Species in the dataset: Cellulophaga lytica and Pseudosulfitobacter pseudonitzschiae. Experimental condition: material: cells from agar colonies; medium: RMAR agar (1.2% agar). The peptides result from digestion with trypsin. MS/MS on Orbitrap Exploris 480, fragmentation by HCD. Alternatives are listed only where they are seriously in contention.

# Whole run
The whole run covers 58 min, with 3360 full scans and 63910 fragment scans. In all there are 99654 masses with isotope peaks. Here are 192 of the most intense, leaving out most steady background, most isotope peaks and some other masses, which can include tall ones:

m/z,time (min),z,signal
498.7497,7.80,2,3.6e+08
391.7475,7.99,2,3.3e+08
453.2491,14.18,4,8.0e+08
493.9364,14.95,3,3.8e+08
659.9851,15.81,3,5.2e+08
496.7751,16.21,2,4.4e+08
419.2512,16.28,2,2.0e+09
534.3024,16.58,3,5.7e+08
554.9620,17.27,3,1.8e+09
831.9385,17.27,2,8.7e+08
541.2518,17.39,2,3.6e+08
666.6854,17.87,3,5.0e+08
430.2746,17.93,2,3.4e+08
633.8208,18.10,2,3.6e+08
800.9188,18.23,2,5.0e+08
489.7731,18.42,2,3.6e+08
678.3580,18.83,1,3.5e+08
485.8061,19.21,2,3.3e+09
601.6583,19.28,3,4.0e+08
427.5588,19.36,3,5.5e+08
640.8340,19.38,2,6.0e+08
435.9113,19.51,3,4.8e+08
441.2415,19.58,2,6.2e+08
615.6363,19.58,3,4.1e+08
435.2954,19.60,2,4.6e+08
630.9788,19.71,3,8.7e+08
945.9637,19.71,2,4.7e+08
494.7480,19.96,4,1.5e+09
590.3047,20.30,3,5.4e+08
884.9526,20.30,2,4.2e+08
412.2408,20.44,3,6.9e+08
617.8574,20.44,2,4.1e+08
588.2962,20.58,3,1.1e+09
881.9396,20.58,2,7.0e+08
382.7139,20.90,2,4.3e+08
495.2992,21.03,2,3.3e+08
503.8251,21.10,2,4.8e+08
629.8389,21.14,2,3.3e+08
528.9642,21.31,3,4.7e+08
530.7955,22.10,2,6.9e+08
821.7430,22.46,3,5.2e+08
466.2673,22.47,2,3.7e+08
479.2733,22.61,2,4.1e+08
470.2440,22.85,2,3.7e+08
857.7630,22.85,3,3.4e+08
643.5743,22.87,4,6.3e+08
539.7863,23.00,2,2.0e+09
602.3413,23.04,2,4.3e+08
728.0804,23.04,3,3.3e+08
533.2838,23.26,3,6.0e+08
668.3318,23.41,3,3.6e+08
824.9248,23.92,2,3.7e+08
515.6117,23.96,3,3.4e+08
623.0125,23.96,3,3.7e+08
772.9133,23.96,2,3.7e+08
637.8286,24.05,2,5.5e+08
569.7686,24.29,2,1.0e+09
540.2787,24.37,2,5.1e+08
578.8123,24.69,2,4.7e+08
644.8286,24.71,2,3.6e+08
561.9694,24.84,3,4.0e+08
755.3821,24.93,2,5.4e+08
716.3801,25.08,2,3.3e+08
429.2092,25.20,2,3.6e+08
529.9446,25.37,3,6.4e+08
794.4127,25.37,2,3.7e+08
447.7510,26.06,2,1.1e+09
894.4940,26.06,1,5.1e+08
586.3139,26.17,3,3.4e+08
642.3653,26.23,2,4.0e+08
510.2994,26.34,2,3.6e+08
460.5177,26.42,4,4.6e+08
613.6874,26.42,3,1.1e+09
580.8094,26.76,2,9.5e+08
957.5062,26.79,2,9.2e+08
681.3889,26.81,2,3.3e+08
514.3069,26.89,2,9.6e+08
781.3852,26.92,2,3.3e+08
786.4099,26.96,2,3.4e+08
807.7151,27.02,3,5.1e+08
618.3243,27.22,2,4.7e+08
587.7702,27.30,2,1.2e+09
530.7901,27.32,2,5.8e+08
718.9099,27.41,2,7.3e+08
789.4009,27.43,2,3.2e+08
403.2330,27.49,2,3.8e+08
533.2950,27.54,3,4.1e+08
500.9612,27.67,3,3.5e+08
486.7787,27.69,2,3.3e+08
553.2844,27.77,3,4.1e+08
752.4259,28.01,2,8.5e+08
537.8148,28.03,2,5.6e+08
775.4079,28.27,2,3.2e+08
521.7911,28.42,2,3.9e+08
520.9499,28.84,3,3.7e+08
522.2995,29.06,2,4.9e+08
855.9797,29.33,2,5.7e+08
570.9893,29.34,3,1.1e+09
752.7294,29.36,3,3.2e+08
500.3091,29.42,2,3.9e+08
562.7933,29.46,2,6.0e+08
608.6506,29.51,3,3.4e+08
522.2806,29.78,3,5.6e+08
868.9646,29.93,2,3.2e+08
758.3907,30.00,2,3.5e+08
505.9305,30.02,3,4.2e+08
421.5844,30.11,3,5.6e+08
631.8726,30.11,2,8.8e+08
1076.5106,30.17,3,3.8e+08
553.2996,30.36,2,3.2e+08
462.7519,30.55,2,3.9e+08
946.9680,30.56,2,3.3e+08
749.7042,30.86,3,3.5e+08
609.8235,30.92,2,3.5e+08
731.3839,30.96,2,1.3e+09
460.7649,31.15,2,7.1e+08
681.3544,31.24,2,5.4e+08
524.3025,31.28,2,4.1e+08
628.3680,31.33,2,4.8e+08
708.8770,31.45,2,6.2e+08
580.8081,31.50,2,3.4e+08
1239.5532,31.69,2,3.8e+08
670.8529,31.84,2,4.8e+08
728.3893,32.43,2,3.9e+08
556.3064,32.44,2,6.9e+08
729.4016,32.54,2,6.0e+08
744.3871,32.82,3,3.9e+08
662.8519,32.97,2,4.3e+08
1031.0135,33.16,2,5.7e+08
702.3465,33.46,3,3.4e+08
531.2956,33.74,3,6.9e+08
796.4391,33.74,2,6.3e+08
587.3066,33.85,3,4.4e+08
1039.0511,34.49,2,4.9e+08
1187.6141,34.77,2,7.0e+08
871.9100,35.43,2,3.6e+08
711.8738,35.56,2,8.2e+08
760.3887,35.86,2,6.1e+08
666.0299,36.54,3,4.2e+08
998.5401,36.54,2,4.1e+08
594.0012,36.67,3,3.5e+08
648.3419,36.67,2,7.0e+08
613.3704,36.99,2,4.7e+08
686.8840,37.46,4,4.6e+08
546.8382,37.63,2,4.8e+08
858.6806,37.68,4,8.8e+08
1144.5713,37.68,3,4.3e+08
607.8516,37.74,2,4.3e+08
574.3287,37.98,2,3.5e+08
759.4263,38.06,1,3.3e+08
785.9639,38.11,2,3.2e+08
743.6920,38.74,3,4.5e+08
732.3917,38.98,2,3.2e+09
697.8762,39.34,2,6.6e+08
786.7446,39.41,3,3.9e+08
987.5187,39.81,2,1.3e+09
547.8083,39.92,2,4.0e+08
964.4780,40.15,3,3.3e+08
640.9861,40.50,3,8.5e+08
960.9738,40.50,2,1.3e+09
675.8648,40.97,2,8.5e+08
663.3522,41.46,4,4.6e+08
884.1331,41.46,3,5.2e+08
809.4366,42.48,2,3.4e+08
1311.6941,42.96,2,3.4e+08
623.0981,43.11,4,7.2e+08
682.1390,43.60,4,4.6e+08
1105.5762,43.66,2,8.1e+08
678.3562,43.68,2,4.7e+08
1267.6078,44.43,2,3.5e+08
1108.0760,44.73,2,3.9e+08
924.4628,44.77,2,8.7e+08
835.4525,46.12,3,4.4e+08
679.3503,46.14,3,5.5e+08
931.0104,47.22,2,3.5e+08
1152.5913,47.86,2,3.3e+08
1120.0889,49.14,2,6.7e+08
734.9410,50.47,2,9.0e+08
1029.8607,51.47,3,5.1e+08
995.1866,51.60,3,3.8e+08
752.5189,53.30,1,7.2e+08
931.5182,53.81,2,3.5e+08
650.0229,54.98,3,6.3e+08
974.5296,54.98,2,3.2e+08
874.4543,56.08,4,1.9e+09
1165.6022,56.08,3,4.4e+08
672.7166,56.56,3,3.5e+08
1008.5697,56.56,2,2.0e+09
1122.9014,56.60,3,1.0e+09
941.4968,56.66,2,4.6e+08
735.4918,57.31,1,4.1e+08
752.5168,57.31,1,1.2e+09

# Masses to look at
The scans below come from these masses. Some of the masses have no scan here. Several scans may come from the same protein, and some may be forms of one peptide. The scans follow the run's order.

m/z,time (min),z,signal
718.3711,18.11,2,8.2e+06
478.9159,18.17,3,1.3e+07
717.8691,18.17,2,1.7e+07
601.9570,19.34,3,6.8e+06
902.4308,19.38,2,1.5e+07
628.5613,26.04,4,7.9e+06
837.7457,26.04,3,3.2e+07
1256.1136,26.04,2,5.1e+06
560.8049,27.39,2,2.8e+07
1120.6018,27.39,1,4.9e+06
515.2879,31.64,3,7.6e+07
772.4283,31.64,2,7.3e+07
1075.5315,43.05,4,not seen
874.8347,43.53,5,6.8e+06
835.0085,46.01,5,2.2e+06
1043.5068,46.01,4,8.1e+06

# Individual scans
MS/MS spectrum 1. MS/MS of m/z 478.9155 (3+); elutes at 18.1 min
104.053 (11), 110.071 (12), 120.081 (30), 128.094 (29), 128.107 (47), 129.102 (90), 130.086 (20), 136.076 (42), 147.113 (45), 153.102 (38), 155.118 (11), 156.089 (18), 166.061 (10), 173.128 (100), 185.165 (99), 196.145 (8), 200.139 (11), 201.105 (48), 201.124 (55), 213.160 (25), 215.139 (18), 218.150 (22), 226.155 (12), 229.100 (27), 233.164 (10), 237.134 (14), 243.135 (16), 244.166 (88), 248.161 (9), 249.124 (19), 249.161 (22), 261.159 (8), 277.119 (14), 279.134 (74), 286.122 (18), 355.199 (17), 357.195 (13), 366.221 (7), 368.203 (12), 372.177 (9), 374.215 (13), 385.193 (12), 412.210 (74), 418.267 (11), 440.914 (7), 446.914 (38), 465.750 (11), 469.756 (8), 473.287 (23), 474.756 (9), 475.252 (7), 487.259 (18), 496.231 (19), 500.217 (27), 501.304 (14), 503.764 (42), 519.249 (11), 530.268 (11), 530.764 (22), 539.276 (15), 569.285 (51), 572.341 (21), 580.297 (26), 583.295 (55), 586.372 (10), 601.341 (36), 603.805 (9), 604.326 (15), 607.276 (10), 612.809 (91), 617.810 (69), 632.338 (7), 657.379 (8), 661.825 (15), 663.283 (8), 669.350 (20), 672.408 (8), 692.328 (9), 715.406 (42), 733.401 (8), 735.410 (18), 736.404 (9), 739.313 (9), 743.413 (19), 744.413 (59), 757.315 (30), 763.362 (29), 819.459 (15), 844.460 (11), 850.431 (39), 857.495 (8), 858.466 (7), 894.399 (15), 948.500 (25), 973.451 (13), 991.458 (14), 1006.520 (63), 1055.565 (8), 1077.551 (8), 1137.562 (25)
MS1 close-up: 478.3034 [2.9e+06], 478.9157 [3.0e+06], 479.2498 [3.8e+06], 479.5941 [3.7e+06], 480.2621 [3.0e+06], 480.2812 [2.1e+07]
Peak assignments: y1 = 147.113; y2 = 244.166; y4 = 501.304; y5 = 572.341; y6 = 735.410; y6²⁺ = 368.203; y7 = 850.431; y8²⁺ = 475.252; y9 = 1006.520; y9²⁺ = 503.764; y10 = 1137.562; y10²⁺ = 569.285; y11²⁺ = 617.810; y11³⁺ = 412.210; b2 = 201.124; y1-H2O = 129.102; y1-NH3 = 130.086; y2-H2O = 226.155; y3-H2O = 355.199; a2 = 173.128; internal PMG = 286.122; internal PMGV = 385.193; internal PMGVD = 500.217; internal PMGVDY = 663.283; imm. M = 104.053; imm. Y = 136.076
Rank 1: VTPMGVDYAKEPK
Reliability: very high

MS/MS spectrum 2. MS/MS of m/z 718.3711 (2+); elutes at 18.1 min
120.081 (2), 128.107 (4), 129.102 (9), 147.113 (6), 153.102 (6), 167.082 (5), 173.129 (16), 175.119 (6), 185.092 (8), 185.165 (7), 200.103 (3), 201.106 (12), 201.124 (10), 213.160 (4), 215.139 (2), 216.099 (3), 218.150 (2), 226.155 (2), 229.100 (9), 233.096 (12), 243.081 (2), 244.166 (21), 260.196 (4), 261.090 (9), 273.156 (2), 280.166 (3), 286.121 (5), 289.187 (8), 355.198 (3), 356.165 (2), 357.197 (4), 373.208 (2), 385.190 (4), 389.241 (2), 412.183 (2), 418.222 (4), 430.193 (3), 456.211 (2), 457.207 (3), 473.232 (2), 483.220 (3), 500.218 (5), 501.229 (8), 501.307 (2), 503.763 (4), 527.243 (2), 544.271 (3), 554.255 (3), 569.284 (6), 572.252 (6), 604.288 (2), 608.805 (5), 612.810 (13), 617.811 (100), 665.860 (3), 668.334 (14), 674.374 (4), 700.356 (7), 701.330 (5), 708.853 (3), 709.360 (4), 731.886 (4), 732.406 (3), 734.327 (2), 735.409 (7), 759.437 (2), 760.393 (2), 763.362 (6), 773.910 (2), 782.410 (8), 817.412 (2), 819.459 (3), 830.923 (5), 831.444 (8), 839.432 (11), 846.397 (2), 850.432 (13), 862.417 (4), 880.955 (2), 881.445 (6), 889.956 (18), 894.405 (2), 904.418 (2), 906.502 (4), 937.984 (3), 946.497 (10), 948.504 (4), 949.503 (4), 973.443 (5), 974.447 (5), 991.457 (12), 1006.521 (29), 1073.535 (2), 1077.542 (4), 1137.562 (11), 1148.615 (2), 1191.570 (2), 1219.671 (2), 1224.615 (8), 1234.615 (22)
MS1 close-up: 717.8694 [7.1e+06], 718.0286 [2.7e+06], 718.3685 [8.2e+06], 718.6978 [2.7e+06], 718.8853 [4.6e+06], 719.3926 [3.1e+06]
Peak assignments: y1 = 147.113; y2 = 244.166; y3 = 373.208; y4 = 501.307; y6 = 735.409; y7 = 850.432; y8 = 949.503; y9 = 1006.521; y9²⁺ = 503.763; y10 = 1137.562; y10²⁺ = 569.284; y11 = 1234.615; y11²⁺ = 617.811; y12²⁺ = 668.334; b2 = 201.124; b11 = 1191.570; y1-H2O = 129.102; y2-H2O = 226.155; y3-H2O = 355.198; y11-H2O²⁺ = 608.805; b3-H2O = 280.166; a2 = 173.129; precursor-NH3²⁺ = 709.360; internal PM-CO = 201.106; internal PM = 229.100; internal PMG = 286.121; internal PMGV = 385.190; internal PMGVD = 500.218
Rank 1: VTPMGVDYAKEPK as its M+1 isotope
Reliability: very high

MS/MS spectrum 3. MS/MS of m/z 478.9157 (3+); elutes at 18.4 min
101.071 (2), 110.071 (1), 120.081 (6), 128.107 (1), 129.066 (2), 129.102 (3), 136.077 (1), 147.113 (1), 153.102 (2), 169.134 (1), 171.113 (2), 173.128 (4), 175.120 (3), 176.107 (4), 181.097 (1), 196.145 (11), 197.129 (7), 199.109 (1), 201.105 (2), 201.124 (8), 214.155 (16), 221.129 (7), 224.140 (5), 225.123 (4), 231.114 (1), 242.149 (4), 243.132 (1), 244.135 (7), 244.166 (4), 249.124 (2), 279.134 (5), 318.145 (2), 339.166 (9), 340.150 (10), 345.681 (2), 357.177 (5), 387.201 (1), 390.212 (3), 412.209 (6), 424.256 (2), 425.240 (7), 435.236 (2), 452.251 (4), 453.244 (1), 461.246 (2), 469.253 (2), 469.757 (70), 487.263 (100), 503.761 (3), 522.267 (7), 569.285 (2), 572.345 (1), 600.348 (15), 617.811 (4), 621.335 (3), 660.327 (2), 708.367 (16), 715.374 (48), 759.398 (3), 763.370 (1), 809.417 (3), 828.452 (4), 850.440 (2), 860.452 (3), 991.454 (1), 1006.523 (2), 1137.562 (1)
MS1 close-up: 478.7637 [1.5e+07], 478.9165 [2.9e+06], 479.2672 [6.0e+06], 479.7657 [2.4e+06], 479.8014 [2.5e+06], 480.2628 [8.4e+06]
Same precursor as scan 1 and at about the same time. Recurring here: that scan's y5, y7, y9, y9²⁺, y10, y10²⁺, y11²⁺ and y11³⁺.
Peak assignments: y1 = 147.113; y2 = 244.166; y5 = 572.345; y7 = 850.440; y9 = 1006.523; y9²⁺ = 503.761; y10 = 1137.562; y10²⁺ = 569.285; y11²⁺ = 617.811; y11³⁺ = 412.209; b2 = 201.124; y1-H2O = 129.102; y4-H2O²⁺ = 242.149; a2 = 173.128; imm. Y = 136.077
Rank 1: VTPMGVDYAKEPK
Reliability: high
Likely co-fragmented peptide: QIDIPTNR [z=2] - y1 = 175.120; b3 = 357.177; y3 = 390.212; y4 = 487.263; y5 = 600.348; y6 = 715.374

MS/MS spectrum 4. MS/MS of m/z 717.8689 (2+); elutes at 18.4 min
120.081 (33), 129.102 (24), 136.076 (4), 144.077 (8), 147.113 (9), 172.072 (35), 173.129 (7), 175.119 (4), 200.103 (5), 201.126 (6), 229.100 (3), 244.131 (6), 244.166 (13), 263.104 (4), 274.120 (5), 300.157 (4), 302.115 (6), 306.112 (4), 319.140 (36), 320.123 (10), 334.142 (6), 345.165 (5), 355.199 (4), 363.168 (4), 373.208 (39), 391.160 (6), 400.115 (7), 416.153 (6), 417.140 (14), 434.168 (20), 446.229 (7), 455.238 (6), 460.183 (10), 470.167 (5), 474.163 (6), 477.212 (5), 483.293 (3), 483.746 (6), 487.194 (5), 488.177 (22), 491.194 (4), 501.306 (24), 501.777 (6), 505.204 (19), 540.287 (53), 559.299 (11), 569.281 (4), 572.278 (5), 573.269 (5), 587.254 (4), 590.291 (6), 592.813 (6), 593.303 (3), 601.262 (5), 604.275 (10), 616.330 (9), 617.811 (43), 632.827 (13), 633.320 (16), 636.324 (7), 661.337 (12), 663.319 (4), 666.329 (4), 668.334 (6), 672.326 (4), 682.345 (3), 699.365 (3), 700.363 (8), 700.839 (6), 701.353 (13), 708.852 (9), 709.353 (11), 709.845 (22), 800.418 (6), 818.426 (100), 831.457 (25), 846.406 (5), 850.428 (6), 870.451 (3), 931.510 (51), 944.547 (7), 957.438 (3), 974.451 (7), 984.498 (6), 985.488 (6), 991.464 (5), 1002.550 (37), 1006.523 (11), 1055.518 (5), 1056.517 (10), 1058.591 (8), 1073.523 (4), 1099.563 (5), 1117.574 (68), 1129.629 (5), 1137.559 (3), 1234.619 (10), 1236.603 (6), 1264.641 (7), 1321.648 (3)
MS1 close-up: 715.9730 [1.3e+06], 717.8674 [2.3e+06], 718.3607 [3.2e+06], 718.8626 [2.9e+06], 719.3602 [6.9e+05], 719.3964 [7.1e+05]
The same neutral mass as scan 1, at another charge and at about the same time. Recurring here: that scan's y1, y2, y4, y7, y9, y10, y10²⁺ and y11²⁺.
Peak assignments: y1 = 147.113; y2 = 244.166; y3 = 373.208; y4 = 501.306; y7 = 850.428; y9 = 1006.523; y10 = 1137.559; y10²⁺ = 569.281; y11 = 1234.619; y11²⁺ = 617.811; y12²⁺ = 668.334; b2 = 201.126; y1-H2O = 129.102; y3-H2O = 355.199; y4-H2O = 483.293; a2 = 173.129; precursor-NH3²⁺ = 709.353; imm. Y = 136.076
Rank 1: VTPMGVDYAKEPK
Reliability: very high

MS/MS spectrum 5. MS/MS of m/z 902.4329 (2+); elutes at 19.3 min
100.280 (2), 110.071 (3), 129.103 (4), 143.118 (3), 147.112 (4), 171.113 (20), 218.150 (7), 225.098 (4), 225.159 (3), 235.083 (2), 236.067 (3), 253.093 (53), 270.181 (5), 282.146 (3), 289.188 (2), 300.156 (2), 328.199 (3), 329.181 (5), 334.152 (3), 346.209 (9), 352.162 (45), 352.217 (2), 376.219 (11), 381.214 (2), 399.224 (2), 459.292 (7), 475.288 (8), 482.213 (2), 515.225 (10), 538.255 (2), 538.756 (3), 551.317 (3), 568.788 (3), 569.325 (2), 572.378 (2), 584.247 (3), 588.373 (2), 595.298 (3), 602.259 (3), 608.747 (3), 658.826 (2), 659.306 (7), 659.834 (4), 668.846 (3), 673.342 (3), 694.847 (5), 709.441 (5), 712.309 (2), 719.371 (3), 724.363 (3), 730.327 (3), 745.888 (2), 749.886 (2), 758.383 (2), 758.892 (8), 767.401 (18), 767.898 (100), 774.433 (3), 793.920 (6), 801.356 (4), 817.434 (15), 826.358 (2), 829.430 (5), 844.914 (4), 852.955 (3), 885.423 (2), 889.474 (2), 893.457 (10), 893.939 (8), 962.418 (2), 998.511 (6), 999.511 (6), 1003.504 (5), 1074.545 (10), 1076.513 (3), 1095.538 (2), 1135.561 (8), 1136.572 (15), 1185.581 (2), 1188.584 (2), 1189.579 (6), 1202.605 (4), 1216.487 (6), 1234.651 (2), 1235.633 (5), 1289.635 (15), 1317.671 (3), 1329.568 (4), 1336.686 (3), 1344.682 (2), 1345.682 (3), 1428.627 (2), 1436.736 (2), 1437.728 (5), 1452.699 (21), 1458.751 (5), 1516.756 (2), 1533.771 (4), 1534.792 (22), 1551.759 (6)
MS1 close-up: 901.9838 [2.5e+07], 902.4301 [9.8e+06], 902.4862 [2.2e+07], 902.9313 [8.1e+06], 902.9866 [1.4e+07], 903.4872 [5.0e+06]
Peak assignments: y1 = 147.112; y2 = 218.150; y3 = 289.188; y4 = 376.219; y5 = 475.288; y6 = 588.373; y8 = 774.433; y9 = 889.474; y10 = 1003.504; y11 = 1074.545; y12 = 1202.605; y13 = 1289.635; y14 = 1452.699; y15 = 1551.759; y16²⁺ = 844.914; b2 = 253.093; b3 = 352.162; b4 = 515.225; b5 = 602.259; b7 = 801.356; b11 = 1216.487; b11²⁺ = 608.747; b12 = 1329.568; b13 = 1428.627; y1-H2O = 129.103; y12-NH3 = 1185.581; y15-H2O = 1533.771; b2-H2O = 235.083; b3-H2O = 334.152; b5-H2O = 584.247; b6-H2O = 712.309; a2 = 225.098; internal DAI = 300.156; internal VSAA = 329.181; internal DAIV = 399.224; imm. H = 110.071
Rank 1: DHVYSQANDDAIVSAAK
Reliability: very high

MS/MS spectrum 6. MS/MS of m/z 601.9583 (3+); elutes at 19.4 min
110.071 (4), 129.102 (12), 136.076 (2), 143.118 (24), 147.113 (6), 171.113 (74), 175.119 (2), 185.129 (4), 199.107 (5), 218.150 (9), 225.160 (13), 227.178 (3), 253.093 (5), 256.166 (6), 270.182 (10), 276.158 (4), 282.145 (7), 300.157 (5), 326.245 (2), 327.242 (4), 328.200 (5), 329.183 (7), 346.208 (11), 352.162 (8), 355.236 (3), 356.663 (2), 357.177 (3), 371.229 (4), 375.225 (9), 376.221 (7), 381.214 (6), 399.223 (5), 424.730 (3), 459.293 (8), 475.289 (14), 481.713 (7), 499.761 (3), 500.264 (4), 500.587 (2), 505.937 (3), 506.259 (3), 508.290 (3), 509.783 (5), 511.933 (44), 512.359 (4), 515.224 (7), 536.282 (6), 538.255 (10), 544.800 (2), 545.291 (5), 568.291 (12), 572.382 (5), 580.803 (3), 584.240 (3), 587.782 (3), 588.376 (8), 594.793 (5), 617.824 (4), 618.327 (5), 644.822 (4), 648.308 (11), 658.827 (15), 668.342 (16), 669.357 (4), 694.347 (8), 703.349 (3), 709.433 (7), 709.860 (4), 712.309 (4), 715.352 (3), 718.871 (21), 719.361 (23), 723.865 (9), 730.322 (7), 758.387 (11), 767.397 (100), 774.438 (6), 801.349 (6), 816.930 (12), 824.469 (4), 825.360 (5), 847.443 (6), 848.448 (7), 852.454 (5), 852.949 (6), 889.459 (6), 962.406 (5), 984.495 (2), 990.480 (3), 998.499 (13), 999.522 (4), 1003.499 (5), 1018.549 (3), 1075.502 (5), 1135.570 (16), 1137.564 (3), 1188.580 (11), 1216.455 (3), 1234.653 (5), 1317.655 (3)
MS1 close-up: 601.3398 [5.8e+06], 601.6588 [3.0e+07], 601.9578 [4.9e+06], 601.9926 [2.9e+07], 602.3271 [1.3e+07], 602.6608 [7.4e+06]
The same neutral mass as scan 5, in a different charge state and at about the same time. Shared peaks include scan 5's y1, y2, y4, y5, y6, y8, y9 and y10.
Peak assignments: y1 = 147.113; y2 = 218.150; y4 = 376.221; y5 = 475.289; y6 = 588.376; y8 = 774.438; y9 = 889.459; y10 = 1003.499; b2 = 253.093; b3 = 352.162; b4 = 515.224; b6 = 730.322; b7 = 801.349; y1-H2O = 129.102; b5-H2O = 584.240; b6-H2O = 712.309; imm. H = 110.071; imm. Y = 136.076
Rank 1: DHVYSQANDDAIVSAAK
Reliability: high

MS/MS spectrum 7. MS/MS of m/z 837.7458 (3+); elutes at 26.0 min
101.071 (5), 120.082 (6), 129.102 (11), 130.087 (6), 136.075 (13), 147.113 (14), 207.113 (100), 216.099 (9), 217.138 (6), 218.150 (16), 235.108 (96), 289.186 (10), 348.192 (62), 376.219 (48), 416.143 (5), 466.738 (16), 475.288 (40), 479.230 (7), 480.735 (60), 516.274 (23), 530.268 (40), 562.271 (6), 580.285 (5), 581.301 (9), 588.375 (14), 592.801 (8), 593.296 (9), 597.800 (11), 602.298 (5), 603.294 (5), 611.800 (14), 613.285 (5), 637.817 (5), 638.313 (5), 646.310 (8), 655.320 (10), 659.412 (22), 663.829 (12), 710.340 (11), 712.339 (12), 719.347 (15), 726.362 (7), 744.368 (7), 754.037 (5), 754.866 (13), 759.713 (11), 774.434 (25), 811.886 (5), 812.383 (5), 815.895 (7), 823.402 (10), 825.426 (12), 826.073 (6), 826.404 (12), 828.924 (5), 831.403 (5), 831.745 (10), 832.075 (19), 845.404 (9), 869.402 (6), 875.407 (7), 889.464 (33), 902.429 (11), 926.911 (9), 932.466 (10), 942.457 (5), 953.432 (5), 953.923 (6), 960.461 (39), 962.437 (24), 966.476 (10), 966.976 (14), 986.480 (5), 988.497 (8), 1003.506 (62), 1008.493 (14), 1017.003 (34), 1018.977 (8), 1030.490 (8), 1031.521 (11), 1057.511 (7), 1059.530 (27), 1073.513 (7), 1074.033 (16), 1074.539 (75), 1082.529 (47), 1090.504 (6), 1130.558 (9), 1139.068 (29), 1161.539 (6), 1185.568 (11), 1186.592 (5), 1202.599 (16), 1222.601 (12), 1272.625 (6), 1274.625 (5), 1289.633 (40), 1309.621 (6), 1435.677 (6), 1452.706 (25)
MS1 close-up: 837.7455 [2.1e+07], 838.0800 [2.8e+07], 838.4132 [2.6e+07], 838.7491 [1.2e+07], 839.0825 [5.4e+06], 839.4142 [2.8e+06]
Compared with scan 6, the neutral mass is about 707.36 Da heavier. Recurring here: that scan's y1, y2, y4, y5, y6, y8, y9 and y10. Shifted by that mass: that scan's b2 to 960.461 (b8 here), b3 to 1059.530 (b9 here), b4 to 1222.601 (b10 here).
Peak assignments: y1 = 147.113; y2 = 218.150; y3 = 289.186; y4 = 376.219; y5 = 475.288; y6 = 588.375; y7 = 659.412; y8 = 774.434; y9 = 889.464; y10 = 1003.506; y11 = 1074.539; y12 = 1202.599; y13 = 1289.633; y14 = 1452.706; y17²⁺ = 902.429; y18²⁺ = 966.476; y19²⁺ = 1017.003; y20²⁺ = 1082.529; y21²⁺ = 1139.068; y21³⁺ = 759.713; b2 = 235.108; b3 = 348.192; b4 = 479.230; b5 = 580.285; b7 = 823.402; b8 = 960.461; b8²⁺ = 480.735; b9 = 1059.530; b9²⁺ = 530.268; b10 = 1222.601; b10²⁺ = 611.800; b11 = 1309.621; b11²⁺ = 655.320; b12²⁺ = 719.347; b13²⁺ = 754.866; b14²⁺ = 811.886; b15²⁺ = 869.402; b16²⁺ = 926.911; b17²⁺ = 962.437; b18²⁺ = 1018.977; y1-H2O = 129.102; y1-NH3 = 130.087; y10-NH3 = 986.480; y11-NH3 = 1057.511; y12-NH3 = 1185.568; y12-H2O²⁺ = 592.801; y12-NH3²⁺ = 593.296; y14-NH3 = 1435.677; y19-NH3²⁺ = 1008.493; y20-H2O²⁺ = 1073.513; y21-NH3²⁺ = 1130.558; b5-H2O = 562.271; b8-H2O = 942.457; b10-NH3²⁺ = 603.294; b11-H2O²⁺ = 646.310; b12-H2O²⁺ = 710.340; b17-H2O²⁺ = 953.432; b17-NH3²⁺ = 953.923; a2 = 207.113; a8 = 932.466; precursor-H2O³⁺ = 831.745; precursor-NH3³⁺ = 832.075; internal SQ = 216.099; internal ANDD = 416.143; imm. Q = 101.071; imm. F = 120.082; imm. Y = 136.075; b14²⁺ isotope = 812.383; y18²⁺ isotope = 966.976
Rank 1: SFLMTKDHVYSQANDDAIVSAAK
Reliability: very high

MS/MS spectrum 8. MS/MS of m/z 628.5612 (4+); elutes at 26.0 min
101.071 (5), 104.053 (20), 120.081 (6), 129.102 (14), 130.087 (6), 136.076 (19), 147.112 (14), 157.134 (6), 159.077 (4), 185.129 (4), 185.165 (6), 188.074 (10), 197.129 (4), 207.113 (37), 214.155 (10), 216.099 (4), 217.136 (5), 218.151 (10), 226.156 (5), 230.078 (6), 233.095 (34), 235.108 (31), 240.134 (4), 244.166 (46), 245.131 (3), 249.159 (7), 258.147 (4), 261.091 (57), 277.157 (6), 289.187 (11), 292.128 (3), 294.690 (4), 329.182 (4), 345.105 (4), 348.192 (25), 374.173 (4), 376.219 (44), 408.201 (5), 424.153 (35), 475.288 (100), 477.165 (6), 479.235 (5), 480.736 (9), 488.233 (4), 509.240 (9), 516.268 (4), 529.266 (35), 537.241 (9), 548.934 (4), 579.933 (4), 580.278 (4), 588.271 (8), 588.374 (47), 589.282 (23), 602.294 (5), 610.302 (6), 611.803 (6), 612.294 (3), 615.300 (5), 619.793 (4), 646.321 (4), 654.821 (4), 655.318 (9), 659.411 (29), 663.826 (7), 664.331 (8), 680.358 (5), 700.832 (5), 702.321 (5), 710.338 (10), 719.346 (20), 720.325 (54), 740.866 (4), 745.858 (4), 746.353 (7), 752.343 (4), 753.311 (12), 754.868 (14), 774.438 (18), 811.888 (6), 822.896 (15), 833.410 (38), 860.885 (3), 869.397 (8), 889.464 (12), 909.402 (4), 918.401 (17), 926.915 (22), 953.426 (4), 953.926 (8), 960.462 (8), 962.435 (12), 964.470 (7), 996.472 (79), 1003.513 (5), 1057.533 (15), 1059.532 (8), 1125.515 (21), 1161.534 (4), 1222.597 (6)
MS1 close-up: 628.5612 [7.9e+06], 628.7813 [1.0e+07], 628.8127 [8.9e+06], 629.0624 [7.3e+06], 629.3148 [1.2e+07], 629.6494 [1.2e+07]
The same neutral mass as scan 7, in a different charge state and at about the same time. The peaks in common include scan 7's y3, y4, y5, y6, y7, y8, y9 and y10.
Peak assignments: y1 = 147.112; y2 = 218.151; y3 = 289.187; y4 = 376.219; y5 = 475.288; y6 = 588.374; y6²⁺ = 294.690; y7 = 659.411; y8 = 774.438; y9 = 889.464; y10 = 1003.513; b2 = 235.108; b3 = 348.192; b4 = 479.235; b5 = 580.278; b8 = 960.462; b8²⁺ = 480.736; b9 = 1059.532; b10 = 1222.597; b10²⁺ = 611.803; b10³⁺ = 408.201; b11²⁺ = 655.318; b12²⁺ = 719.346; b13²⁺ = 754.868; b14²⁺ = 811.888; b15²⁺ = 869.397; b15³⁺ = 579.933; b16²⁺ = 926.915; b17²⁺ = 962.435; y1-H2O = 129.102; y1-NH3 = 130.087; y11-NH3²⁺ = 529.266; b12-H2O²⁺ = 710.338; b13-H2O²⁺ = 745.858; b13-NH3²⁺ = 746.353; b15-NH3²⁺ = 860.885; b16-NH3²⁺ = 918.401; b17-H2O²⁺ = 953.426; b17-NH3²⁺ = 953.926; a2 = 207.113; internal AI-CO = 157.134; internal SA = 159.077; internal AI = 185.129; internal SQ = 216.099; internal LM-CO = 217.136; internal ND = 230.078; internal MT = 233.095; internal VSA-H2O = 240.134; internal LM = 245.131; internal VSA = 258.147; internal VSAA = 329.182; internal NDD = 345.105; imm. Q = 101.071; imm. M = 104.053; imm. F = 120.081; imm. Y = 136.076
Rank 1: SFLMTKDHVYSQANDDAIVSAAK
Reliability: very high
Likely co-fragmented peptide: MEYLMTEDPK [z=2] - y2 = 244.166; b2 = 261.091; b3 = 424.153; y4 = 488.233; b4 = 537.241; y5 = 589.282; y6 = 720.325; y7 = 833.410; y8 = 996.472; y9 = 1125.515

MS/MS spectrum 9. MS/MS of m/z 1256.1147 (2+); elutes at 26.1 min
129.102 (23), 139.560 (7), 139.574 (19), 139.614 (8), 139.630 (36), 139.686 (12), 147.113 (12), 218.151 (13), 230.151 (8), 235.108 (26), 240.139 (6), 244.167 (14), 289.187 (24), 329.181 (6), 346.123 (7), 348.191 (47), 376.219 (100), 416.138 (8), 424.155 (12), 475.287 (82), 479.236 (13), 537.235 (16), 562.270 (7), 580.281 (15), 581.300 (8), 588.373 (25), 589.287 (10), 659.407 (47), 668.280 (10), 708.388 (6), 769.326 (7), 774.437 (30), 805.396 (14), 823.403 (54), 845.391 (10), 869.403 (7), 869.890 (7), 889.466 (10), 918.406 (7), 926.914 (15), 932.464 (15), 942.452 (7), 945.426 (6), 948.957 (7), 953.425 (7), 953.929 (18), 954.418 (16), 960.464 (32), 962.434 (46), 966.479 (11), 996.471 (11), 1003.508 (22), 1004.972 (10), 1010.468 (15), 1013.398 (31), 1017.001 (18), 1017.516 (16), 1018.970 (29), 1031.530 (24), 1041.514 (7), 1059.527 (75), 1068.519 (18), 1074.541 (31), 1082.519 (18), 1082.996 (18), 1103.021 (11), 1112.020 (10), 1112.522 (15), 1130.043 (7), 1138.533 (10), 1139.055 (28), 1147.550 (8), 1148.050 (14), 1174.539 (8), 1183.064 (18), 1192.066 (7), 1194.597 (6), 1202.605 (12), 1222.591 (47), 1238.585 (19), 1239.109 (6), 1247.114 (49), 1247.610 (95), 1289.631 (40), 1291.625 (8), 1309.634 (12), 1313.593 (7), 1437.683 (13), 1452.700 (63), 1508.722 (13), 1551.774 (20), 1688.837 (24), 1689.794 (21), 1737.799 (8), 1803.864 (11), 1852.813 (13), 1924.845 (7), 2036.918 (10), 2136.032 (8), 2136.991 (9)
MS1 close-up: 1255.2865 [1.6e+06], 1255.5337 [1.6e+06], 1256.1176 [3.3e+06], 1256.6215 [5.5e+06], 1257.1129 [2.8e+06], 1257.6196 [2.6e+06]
Same neutral mass as scan 7, in a different charge state and at about the same time. Shared peaks include scan 7's y11, y12, y13, y14, y18²⁺, y19²⁺, y20²⁺ and y21²⁺.
Peak assignments: y1 = 147.113; y2 = 218.151; y3 = 289.187; y4 = 376.219; y5 = 475.287; y6 = 588.373; y7 = 659.407; y8 = 774.437; y9 = 889.466; y10 = 1003.508; y11 = 1074.541; y12 = 1202.605; y13 = 1289.631; y14 = 1452.700; y15 = 1551.774; y16 = 1688.837; y17 = 1803.864; y18²⁺ = 966.479; y19²⁺ = 1017.001; y20²⁺ = 1082.519; y21²⁺ = 1139.055; b2 = 235.108; b3 = 348.191; b4 = 479.236; b5 = 580.281; b6 = 708.388; b7 = 823.403; b8 = 960.464; b9 = 1059.527; b10 = 1222.591; b11 = 1309.634; b12 = 1437.683; b13 = 1508.722; b15 = 1737.799; b15²⁺ = 869.403; b16 = 1852.813; b16²⁺ = 926.914; b17²⁺ = 962.434; b18 = 2036.918; b18²⁺ = 1018.970; b19 = 2136.032; b19²⁺ = 1068.519; b20²⁺ = 1112.020; b21²⁺ = 1147.550; b22²⁺ = 1183.064; y1-H2O = 129.102; y21-H2O²⁺ = 1130.043; b5-H2O = 562.270; b7-H2O = 805.396; b8-H2O = 942.452; b9-H2O = 1041.514; b11-H2O = 1291.625; b16-NH3²⁺ = 918.406; b17-H2O²⁺ = 953.425; b17-NH3²⁺ = 953.929; b18-NH3²⁺ = 1010.468; b20-H2O²⁺ = 1103.021; b21-H2O²⁺ = 1138.533; b22-NH3²⁺ = 1174.539; a8 = 932.464; a9 = 1031.530; a10 = 1194.597; precursor-H2O²⁺ = 1247.114; precursor-NH3²⁺ = 1247.610; internal TK = 230.151; internal VSAA = 329.181; b20²⁺ isotope = 1112.522; b21²⁺ isotope = 1148.050
Rank 1: SFLMTKDHVYSQANDDAIVSAAK
Reliability: very high

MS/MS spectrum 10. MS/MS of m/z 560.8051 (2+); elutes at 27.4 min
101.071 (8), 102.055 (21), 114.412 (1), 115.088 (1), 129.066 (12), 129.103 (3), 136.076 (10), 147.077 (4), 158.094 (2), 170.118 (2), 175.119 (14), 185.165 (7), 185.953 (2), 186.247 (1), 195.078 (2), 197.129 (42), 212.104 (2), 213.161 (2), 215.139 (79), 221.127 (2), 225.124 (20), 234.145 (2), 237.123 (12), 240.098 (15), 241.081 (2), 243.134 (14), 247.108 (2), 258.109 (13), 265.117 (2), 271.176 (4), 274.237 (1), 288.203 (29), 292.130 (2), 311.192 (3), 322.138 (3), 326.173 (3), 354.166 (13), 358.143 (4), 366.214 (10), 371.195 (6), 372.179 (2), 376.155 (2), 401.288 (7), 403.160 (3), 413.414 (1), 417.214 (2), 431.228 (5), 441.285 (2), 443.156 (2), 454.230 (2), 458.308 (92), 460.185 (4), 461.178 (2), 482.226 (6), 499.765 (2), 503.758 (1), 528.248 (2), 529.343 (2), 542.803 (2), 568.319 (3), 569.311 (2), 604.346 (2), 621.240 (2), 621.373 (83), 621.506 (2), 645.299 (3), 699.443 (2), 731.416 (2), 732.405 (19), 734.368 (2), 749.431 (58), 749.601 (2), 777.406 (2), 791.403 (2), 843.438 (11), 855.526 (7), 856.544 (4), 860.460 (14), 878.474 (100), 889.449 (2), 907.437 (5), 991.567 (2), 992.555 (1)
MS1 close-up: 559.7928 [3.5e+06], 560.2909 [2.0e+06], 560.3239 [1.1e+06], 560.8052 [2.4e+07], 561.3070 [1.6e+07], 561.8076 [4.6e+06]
Peak assignments: y1 = 175.119; y2 = 288.203; y3 = 401.288; y4 = 458.308; y5 = 621.373; y5²⁺ = 311.192; y6 = 749.431; y7 = 878.474; y8 = 991.567; b2 = 243.134; b3 = 372.179; y1-NH3 = 158.094; y2-NH3 = 271.176; y4-NH3 = 441.285; y5-NH3 = 604.346; y6-NH3 = 732.405; y7-H2O = 860.460; y7-NH3²⁺ = 431.228; b2-H2O = 225.124; b3-H2O = 354.166; b4-H2O = 482.226; a1 = 102.055; a2 = 215.139; internal EQ-H2O = 240.098; internal EQ = 258.109; internal QY = 292.130; internal IEQ = 371.195; imm. Q = 101.071; imm. Y = 136.076
Rank 1: EIEQYGILR
Reliability: very high

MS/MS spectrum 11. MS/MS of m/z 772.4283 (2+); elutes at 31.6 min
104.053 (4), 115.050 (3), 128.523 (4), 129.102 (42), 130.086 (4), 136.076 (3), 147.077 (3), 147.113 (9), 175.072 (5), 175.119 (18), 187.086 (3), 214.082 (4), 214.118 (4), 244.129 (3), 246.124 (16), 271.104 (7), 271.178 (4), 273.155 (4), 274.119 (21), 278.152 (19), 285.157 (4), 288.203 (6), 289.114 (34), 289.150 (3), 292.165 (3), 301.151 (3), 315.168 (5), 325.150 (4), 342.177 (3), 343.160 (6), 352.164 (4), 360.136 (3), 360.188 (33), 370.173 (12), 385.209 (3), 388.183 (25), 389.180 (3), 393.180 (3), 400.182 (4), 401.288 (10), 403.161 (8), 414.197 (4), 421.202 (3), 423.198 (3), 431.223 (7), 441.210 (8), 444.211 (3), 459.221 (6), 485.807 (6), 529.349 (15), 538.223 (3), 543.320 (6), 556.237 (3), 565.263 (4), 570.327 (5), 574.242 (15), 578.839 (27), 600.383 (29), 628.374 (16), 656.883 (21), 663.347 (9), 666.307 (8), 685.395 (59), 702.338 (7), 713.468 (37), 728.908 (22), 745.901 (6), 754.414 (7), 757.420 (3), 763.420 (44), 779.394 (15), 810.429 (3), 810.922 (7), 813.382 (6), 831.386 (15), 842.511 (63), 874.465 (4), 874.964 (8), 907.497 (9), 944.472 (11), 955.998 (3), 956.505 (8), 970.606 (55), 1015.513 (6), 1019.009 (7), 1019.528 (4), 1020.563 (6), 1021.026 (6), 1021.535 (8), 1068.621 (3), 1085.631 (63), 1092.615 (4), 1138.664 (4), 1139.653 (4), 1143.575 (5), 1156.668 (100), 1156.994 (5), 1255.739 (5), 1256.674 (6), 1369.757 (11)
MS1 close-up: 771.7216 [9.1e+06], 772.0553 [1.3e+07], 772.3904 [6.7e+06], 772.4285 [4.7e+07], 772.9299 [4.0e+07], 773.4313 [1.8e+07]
Peak assignments: y1 = 175.119; y2 = 288.203; y3 = 401.288; y4 = 529.349; y5 = 600.383; y6 = 713.468; y7 = 842.511; y8 = 970.606; y8²⁺ = 485.807; y9 = 1085.631; y9²⁺ = 543.320; y10 = 1156.668; y10²⁺ = 578.839; y11 = 1255.739; y11²⁺ = 628.374; y12²⁺ = 656.883; y13²⁺ = 685.395; y14²⁺ = 728.908; b2 = 175.072; b4 = 289.114; b5 = 388.183; b6 = 459.221; b7 = 574.242; b8 = 702.338; b9 = 831.386; b10 = 944.472; b11 = 1015.513; b12 = 1143.575; y2-NH3 = 271.178; y10-H2O = 1138.664; y10-NH3 = 1139.653; y10-NH3²⁺ = 570.327; b3-H2O = 214.082; b4-H2O = 271.104; b5-H2O = 370.173; b6-H2O = 441.210; b7-H2O = 556.237; b8-NH3²⁺ = 343.160; b9-H2O = 813.382; a2 = 147.077; a5 = 360.188; a6 = 431.223; precursor-H2O²⁺ = 763.420; internal GG = 115.050; internal GGV = 214.118; internal DK = 244.129; internal GGVA = 285.157; internal SGGV = 301.151; internal ADK = 315.168; internal ADKE = 444.211
Rank 1: SSGGVADKELAQLLR
Reliability: very high
Likely co-fragmented peptide: SWEYKEQAAEALKLTATDMK [z=3] - y1 = 147.113; b2 = 274.119; y2 = 278.152; y3 = 393.180; b3 = 403.161; y5 = 565.263; y7 = 779.394; y8 = 907.497

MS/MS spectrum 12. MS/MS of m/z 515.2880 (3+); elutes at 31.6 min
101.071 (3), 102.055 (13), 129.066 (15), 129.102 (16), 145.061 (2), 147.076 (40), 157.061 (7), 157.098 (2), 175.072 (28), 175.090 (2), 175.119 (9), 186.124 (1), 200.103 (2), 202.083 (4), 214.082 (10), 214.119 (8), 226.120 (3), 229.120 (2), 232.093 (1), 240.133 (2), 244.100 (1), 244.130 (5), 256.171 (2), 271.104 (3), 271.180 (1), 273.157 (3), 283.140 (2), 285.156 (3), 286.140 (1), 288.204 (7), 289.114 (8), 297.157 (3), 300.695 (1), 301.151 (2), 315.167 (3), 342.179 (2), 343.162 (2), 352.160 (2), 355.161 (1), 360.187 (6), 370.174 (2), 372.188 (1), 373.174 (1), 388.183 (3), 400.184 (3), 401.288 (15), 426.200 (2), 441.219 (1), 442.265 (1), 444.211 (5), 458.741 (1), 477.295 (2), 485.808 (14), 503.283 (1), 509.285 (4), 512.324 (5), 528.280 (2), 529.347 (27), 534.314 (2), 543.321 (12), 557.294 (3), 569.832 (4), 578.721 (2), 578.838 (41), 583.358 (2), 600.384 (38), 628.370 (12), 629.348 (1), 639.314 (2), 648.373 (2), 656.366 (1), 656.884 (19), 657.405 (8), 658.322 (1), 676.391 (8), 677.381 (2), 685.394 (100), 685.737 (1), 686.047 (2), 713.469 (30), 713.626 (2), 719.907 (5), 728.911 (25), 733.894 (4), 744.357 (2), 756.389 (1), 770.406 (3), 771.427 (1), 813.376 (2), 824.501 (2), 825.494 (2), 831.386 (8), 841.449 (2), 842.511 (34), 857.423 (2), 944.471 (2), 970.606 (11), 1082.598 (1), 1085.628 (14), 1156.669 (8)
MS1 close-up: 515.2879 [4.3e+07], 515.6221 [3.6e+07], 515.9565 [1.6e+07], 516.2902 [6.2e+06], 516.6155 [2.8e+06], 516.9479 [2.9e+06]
The same neutral mass as scan 11, in a different charge state and at about the same time. The peaks in common include scan 11's y9, y9²⁺, y10, y10²⁺, y11²⁺, y12²⁺, y13²⁺ and y14²⁺.
Peak assignments: y1 = 175.119; y2 = 288.204; y3 = 401.288; y4 = 529.347; y5 = 600.384; y5²⁺ = 300.695; y6 = 713.469; y7 = 842.511; y8 = 970.606; y8²⁺ = 485.808; y9 = 1085.628; y9²⁺ = 543.321; y10 = 1156.669; y10²⁺ = 578.838; y11²⁺ = 628.370; y12²⁺ = 656.884; y13²⁺ = 685.394; y14²⁺ = 728.911; b2 = 175.072; b3 = 232.093; b4 = 289.114; b5 = 388.183; b9 = 831.386; b10 = 944.471; y2-NH3 = 271.180; y4-NH3 = 512.324; y5-NH3 = 583.358; y7-H2O = 824.501; y8-NH3²⁺ = 477.295; y9-H2O²⁺ = 534.314; y10-H2O²⁺ = 569.832; y12-NH3²⁺ = 648.373; y13-H2O²⁺ = 676.391; y14-H2O²⁺ = 719.907; b2-H2O = 157.061; b3-H2O = 214.082; b4-H2O = 271.104; b5-H2O = 370.174; b8-NH3²⁺ = 343.162; b9-H2O = 813.376; a2 = 147.076; a5 = 360.187; precursor-H2O³⁺ = 509.285; internal GV-CO = 129.102; internal SG = 145.061; internal GV = 157.098; internal AQ = 200.103; internal SGG = 202.083; internal GGV = 214.119; internal DK = 244.130; internal GGVA = 285.156; internal VAD = 286.140; internal SGGV = 301.151; internal ADK = 315.167; internal DKE-H2O = 355.161; internal DKE = 373.174; internal KELA = 442.265; internal ADKE = 444.211; imm. Q = 101.071; imm. E = 102.055
Rank 1: SSGGVADKELAQLLR
Reliability: very high

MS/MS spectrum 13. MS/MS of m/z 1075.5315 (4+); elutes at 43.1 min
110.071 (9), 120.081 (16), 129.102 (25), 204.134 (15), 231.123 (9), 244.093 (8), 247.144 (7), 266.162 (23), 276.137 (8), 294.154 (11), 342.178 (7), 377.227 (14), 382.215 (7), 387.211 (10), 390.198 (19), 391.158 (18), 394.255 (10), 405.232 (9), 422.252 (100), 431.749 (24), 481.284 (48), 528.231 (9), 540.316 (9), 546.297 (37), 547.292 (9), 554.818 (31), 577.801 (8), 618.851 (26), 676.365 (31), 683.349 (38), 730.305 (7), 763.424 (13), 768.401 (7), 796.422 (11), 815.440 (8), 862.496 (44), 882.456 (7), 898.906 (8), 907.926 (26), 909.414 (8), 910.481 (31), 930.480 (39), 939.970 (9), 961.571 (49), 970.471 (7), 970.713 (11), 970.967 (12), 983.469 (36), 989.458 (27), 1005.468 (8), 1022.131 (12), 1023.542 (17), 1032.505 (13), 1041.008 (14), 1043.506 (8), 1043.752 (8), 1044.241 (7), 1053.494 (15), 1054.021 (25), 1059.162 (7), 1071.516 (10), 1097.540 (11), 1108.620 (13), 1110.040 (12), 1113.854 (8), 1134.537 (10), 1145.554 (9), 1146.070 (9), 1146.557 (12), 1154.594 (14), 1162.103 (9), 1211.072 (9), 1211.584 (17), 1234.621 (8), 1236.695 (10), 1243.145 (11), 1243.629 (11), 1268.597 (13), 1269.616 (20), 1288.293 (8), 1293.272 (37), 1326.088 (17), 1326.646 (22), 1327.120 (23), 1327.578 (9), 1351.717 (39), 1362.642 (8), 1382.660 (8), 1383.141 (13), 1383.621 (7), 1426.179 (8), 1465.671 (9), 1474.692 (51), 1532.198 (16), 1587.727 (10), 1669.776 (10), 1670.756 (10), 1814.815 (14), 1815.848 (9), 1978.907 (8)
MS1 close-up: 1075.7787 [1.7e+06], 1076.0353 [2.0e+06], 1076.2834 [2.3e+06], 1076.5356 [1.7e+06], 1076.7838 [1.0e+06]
Peak assignments: y2 = 204.134; y4 = 390.198; y6 = 546.297; y7 = 683.349; y7²⁺ = 342.178; y8 = 796.422; y9 = 910.481; y10 = 1023.542; y11 = 1154.594; y11²⁺ = 577.801; y12 = 1269.616; y17 = 1814.815; y17²⁺ = 907.926; y18²⁺ = 989.458; y19²⁺ = 1053.494; y20²⁺ = 1110.040; y21²⁺ = 1145.554; y22²⁺ = 1211.072; y23²⁺ = 1268.597; y24²⁺ = 1326.088; y25²⁺ = 1382.660; y26²⁺ = 1426.179; y27²⁺ = 1474.692; y27³⁺ = 983.469; y28²⁺ = 1532.198; y30²⁺ = 1669.776; y31³⁺ = 1146.557; y35³⁺ = 1293.272; y38⁴⁺ = 1043.506; b2 = 266.162; b4 = 422.252; b7 = 763.424; b7²⁺ = 382.215; b8 = 862.496; b8²⁺ = 431.749; b9 = 961.571; b9²⁺ = 481.284; b10 = 1108.620; b10²⁺ = 554.818; b11 = 1236.695; b11²⁺ = 618.851; b12 = 1351.717; b12²⁺ = 676.365; b14²⁺ = 768.401; b16²⁺ = 882.456; b17²⁺ = 939.970; b19²⁺ = 1041.008; b20²⁺ = 1097.540; b22²⁺ = 1243.145; y1-H2O = 129.102; y17-H2O²⁺ = 898.906; y27-H2O²⁺ = 1465.671; y29-NH3²⁺ = 1587.727; b4-NH3 = 405.232; b19-NH3²⁺ = 1032.505; b22-NH3²⁺ = 1234.621; a4 = 394.255; internal QD = 244.093; internal FV = 247.144; internal HGV = 294.154; internal FQD = 391.158; internal PSIDD = 528.231; internal PPFVV = 540.316; imm. H = 110.071; imm. F = 120.081; y38⁴⁺ isotope = 1043.752; y22²⁺ isotope = 1211.584
Rank 1: KHGVPPFVVFQDPSIDDMALKYPTSMEDMLNIHGVGEGK
Reliability: very high

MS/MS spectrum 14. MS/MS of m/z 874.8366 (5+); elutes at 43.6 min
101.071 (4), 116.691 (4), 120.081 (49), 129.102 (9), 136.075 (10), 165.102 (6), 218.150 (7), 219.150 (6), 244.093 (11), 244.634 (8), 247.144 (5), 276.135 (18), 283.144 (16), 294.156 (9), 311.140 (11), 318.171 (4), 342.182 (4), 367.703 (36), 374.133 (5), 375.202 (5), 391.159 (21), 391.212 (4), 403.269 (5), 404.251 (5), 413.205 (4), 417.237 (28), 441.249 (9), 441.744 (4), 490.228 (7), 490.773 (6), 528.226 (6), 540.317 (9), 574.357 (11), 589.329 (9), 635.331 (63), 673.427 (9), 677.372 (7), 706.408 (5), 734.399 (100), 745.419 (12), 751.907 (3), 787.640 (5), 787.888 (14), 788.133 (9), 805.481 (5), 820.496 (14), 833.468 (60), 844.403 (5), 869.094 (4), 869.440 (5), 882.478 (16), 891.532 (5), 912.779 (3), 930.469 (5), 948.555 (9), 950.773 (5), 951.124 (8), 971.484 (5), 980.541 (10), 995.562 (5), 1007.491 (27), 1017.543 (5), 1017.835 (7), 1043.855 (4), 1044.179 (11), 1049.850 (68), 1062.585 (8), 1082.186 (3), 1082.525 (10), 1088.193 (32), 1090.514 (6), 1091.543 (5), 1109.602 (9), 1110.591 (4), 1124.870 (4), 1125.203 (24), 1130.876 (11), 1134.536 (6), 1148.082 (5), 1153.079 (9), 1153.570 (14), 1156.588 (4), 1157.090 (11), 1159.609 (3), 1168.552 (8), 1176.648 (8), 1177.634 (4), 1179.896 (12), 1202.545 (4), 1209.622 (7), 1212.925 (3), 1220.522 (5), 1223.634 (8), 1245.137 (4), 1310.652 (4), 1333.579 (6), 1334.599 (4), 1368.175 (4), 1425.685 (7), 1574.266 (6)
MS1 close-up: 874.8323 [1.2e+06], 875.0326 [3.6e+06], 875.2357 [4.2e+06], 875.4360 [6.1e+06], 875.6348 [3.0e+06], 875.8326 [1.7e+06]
Peak assignments: y2 = 218.150; y4 = 403.269; y6 = 589.329; y8 = 745.419; y9 = 882.478; y9²⁺ = 441.744; y10 = 995.562; y11 = 1109.602; y13²⁺ = 677.372; y19²⁺ = 1007.491; y21²⁺ = 1153.079; y22²⁺ = 1209.622; y23²⁺ = 1245.137; y24²⁺ = 1310.652; y25²⁺ = 1368.175; y26²⁺ = 1425.685; y26³⁺ = 950.773; y29²⁺ = 1574.266; y29³⁺ = 1049.850; y30³⁺ = 1088.193; y31³⁺ = 1130.876; y32³⁺ = 1179.896; y33³⁺ = 1212.925; b3 = 294.156; b4 = 391.212; b5²⁺ = 244.634; b6 = 635.331; b6²⁺ = 318.171; b7 = 734.399; b7²⁺ = 367.703; b8 = 833.468; b8²⁺ = 417.237; b9 = 980.541; b9²⁺ = 490.773; b11 = 1223.634; y1-H2O = 129.102; b14-H2O²⁺ = 751.907; a7 = 706.408; internal FV-CO = 219.150; internal QD = 244.093; internal FV = 247.144; internal FQ = 276.135; internal PPF = 342.182; internal VFQ = 375.202; internal FQD = 391.159; internal DPSI = 413.205; internal VPPF = 441.249; internal VFQD = 490.228; internal PPFVV = 540.317; imm. Q = 101.071; imm. F = 120.081; imm. Y = 136.075
Rank 1: HGVPPFVVFQDPSIDDMALKYPTSMEDMLNIHGVGEGKAK
Reliability: very high
Likely co-fragmented peptide: YFMDDFKGESILNNGAFVGISVAK [z=3] - b2 = 311.140; y4 = 404.251; y6 = 574.357; y7 = 673.427; y8 = 820.496; y9 = 891.532; y10 = 948.555; b11 = 1333.579

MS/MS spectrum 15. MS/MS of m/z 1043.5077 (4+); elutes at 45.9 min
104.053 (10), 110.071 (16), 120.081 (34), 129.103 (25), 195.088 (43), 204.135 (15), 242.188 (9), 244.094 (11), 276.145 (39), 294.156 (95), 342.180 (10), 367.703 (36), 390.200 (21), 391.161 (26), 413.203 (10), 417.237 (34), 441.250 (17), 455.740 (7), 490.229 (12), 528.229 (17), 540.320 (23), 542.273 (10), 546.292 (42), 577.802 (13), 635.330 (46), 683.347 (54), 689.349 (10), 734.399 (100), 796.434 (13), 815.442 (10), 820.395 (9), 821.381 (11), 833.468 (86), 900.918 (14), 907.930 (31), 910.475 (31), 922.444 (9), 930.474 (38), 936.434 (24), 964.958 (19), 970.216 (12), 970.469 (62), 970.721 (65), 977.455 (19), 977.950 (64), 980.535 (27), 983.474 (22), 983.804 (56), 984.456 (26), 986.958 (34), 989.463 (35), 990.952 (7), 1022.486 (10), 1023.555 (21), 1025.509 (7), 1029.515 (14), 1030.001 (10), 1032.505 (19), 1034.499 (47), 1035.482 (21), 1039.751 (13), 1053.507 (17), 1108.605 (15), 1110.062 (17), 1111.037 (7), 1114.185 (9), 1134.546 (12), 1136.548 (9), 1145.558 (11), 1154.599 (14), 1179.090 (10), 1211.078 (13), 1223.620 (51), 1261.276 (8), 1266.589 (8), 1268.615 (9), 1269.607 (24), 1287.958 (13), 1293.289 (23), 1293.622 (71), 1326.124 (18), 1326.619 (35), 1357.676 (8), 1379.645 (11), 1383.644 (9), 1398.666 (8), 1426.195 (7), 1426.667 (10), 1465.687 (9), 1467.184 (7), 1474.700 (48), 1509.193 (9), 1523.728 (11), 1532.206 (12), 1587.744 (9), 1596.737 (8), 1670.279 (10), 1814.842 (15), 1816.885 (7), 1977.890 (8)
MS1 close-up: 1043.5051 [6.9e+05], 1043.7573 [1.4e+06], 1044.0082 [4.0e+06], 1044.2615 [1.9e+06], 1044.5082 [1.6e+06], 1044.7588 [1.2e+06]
Compared with scan 13, this peptide measures about 128.10 Da lighter. Recurring here: scan 13's y20²⁺, y21²⁺, y22²⁺, y23²⁺, y27²⁺, y27³⁺, y28²⁺ and y35³⁺. Shifted by that mass, divided by the ion's charge: that scan's b4 to 294.156 (b3 here), b7 to 635.330 (b6 here), b8 to 734.399 (b7 here), b8²⁺ to 367.703 (b7²⁺ here), b9 to 833.468 (b8 here).
Peak assignments: y2 = 204.135; y4 = 390.200; y6 = 546.292; y7 = 683.347; y7²⁺ = 342.180; y8 = 796.434; y9 = 910.475; y9²⁺ = 455.740; y10 = 1023.555; y11 = 1154.599; y11²⁺ = 577.802; y12 = 1269.607; y13 = 1398.666; y17 = 1814.842; y17²⁺ = 907.930; y18 = 1977.890; y18²⁺ = 989.463; y19²⁺ = 1053.507; y20²⁺ = 1110.062; y21²⁺ = 1145.558; y22²⁺ = 1211.078; y23²⁺ = 1268.615; y24²⁺ = 1326.124; y27²⁺ = 1474.700; y27³⁺ = 983.474; y28²⁺ = 1532.206; y35³⁺ = 1293.289; y35⁴⁺ = 970.216; b2 = 195.088; b3 = 294.156; b6 = 635.330; b7 = 734.399; b7²⁺ = 367.703; b8 = 833.468; b8²⁺ = 417.237; b9 = 980.535; b10 = 1108.605; b11 = 1223.620; b21²⁺ = 1179.090; b27²⁺ = 1509.193; b34³⁺ = 1261.276; y1-H2O = 129.103; y21-H2O²⁺ = 1136.548; y27-H2O²⁺ = 1465.687; y29-NH3²⁺ = 1587.744; b3-H2O = 276.145; internal LK = 242.188; internal QD = 244.094; internal FQD = 391.161; internal DPSI = 413.203; internal VPPF = 441.250; internal VFQD = 490.229; internal PSIDD = 528.229; internal PPFVV = 540.320; imm. M = 104.053; imm. H = 110.071; imm. F = 120.081; y27³⁺ isotope = 983.804; y35³⁺ isotope = 1293.622; y24²⁺ isotope = 1326.619
Rank 1: HGVPPFVVFQDPSIDDMALKYPTSMEDMLNIHGVGEGK
Reliability: very high

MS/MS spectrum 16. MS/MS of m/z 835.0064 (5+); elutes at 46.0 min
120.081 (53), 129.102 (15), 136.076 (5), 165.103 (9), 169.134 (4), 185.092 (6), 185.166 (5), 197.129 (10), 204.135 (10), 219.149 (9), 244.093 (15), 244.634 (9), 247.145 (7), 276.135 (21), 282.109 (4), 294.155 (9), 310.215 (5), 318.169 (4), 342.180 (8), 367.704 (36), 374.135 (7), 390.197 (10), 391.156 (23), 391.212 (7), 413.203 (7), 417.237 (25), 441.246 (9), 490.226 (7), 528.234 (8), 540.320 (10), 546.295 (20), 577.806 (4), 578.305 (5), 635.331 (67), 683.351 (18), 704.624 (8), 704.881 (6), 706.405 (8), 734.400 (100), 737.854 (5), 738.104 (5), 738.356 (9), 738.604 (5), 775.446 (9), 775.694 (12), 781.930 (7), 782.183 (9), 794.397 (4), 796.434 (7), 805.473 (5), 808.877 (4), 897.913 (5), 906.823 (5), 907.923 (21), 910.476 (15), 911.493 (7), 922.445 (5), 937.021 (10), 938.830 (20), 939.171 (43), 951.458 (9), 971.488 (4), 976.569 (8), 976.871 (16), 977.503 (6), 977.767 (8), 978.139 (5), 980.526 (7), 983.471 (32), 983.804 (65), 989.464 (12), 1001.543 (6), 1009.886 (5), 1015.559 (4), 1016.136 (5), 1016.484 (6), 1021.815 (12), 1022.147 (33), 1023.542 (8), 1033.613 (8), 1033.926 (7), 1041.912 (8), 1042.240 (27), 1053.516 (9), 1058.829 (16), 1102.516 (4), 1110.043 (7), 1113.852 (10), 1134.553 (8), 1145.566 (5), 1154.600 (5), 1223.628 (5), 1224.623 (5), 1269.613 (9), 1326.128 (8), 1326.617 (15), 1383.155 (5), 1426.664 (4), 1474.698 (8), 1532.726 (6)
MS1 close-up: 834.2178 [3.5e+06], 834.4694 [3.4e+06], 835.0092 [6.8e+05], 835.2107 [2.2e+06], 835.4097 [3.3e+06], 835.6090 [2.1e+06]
The same neutral mass as scan 15, in a different charge state and at about the same time. Shared peaks include that scan's y17²⁺, y18²⁺, y19²⁺, y20²⁺, y21²⁺, y24²⁺, y27²⁺ and y27³⁺.
Peak assignments: y2 = 204.135; y4 = 390.197; y6 = 546.295; y7 = 683.351; y7²⁺ = 342.180; y8 = 796.434; y9 = 910.476; y10 = 1023.542; y11 = 1154.600; y11²⁺ = 577.806; y12 = 1269.613; y15²⁺ = 808.877; y17²⁺ = 907.923; y18²⁺ = 989.464; y19²⁺ = 1053.516; y20²⁺ = 1110.043; y21²⁺ = 1145.566; y24²⁺ = 1326.128; y27²⁺ = 1474.698; y27³⁺ = 983.471; y28³⁺ = 1021.815; b3 = 294.155; b4 = 391.212; b5²⁺ = 244.634; b6 = 635.331; b6²⁺ = 318.169; b7 = 734.400; b7²⁺ = 367.704; b8²⁺ = 417.237; b9 = 980.526; b11 = 1223.628; y1-H2O = 129.102; a7 = 706.405; internal VP-CO = 169.134; internal PS = 185.092; internal VP = 197.129; internal FV-CO = 219.149; internal QD = 244.093; internal FV = 247.145; internal FQ = 276.135; internal DPSI = 413.203; internal PSIDD = 528.234; internal PPFVV = 540.320; imm. F = 120.081; imm. Y = 136.076; y11²⁺ isotope = 578.305; y27³⁺ isotope = 983.804; y28³⁺ isotope = 1022.147; b11 isotope = 1224.623
Rank 1: HGVPPFVVFQDPSIDDMALKYPTSMEDMLNIHGVGEGK
Reliability: very high

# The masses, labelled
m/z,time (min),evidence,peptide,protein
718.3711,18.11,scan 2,VTPMGVDYAKEPK as its M+1 isotope,DNA helicase RecQ (F0RFC3)
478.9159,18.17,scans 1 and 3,VTPMGVDYAKEPK,DNA helicase RecQ (F0RFC3)
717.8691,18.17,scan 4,VTPMGVDYAKEPK,DNA helicase RecQ (F0RFC3)
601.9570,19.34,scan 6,DHVYSQANDDAIVSAAK,DNA helicase RecQ (F0RFC3)
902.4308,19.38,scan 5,DHVYSQANDDAIVSAAK,DNA helicase RecQ (F0RFC3)
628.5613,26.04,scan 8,SFLMTKDHVYSQANDDAIVSAAK,DNA helicase RecQ (F0RFC3)
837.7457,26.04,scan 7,SFLMTKDHVYSQANDDAIVSAAK,DNA helicase RecQ (F0RFC3)
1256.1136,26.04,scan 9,SFLMTKDHVYSQANDDAIVSAAK,DNA helicase RecQ (F0RFC3)
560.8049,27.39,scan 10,EIEQYGILR,DNA helicase RecQ (F0RFC3)
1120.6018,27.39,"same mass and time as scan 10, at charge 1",EIEQYGILR,DNA helicase RecQ (F0RFC3)
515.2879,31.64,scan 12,SSGGVADKELAQLLR,DNA helicase RecQ (F0RFC3)
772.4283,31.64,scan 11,SSGGVADKELAQLLR,DNA helicase RecQ (F0RFC3)
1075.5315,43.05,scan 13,KHGVPPFVVFQDPSIDDMALKYPTSMEDMLNIHGVGEGK,DNA helicase RecQ (F0RFC3)
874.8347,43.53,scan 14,HGVPPFVVFQDPSIDDMALKYPTSMEDMLNIHGVGEGKAK,DNA helicase RecQ (F0RFC3)
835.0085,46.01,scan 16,HGVPPFVVFQDPSIDDMALKYPTSMEDMLNIHGVGEGK,DNA helicase RecQ (F0RFC3)
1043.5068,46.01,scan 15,HGVPPFVVFQDPSIDDMALKYPTSMEDMLNIHGVGEGK,DNA helicase RecQ (F0RFC3)

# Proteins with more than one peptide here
- Scans 1, 2, 3, 4, 5, 6, 7, 8, 9, 10, 11, 12, 13, 14, 15 and 16: 8 peptides of DNA helicase RecQ (Celly_0030, F0RFC3). These scans cover residues 488-547 and 556-596 of its 733 residues.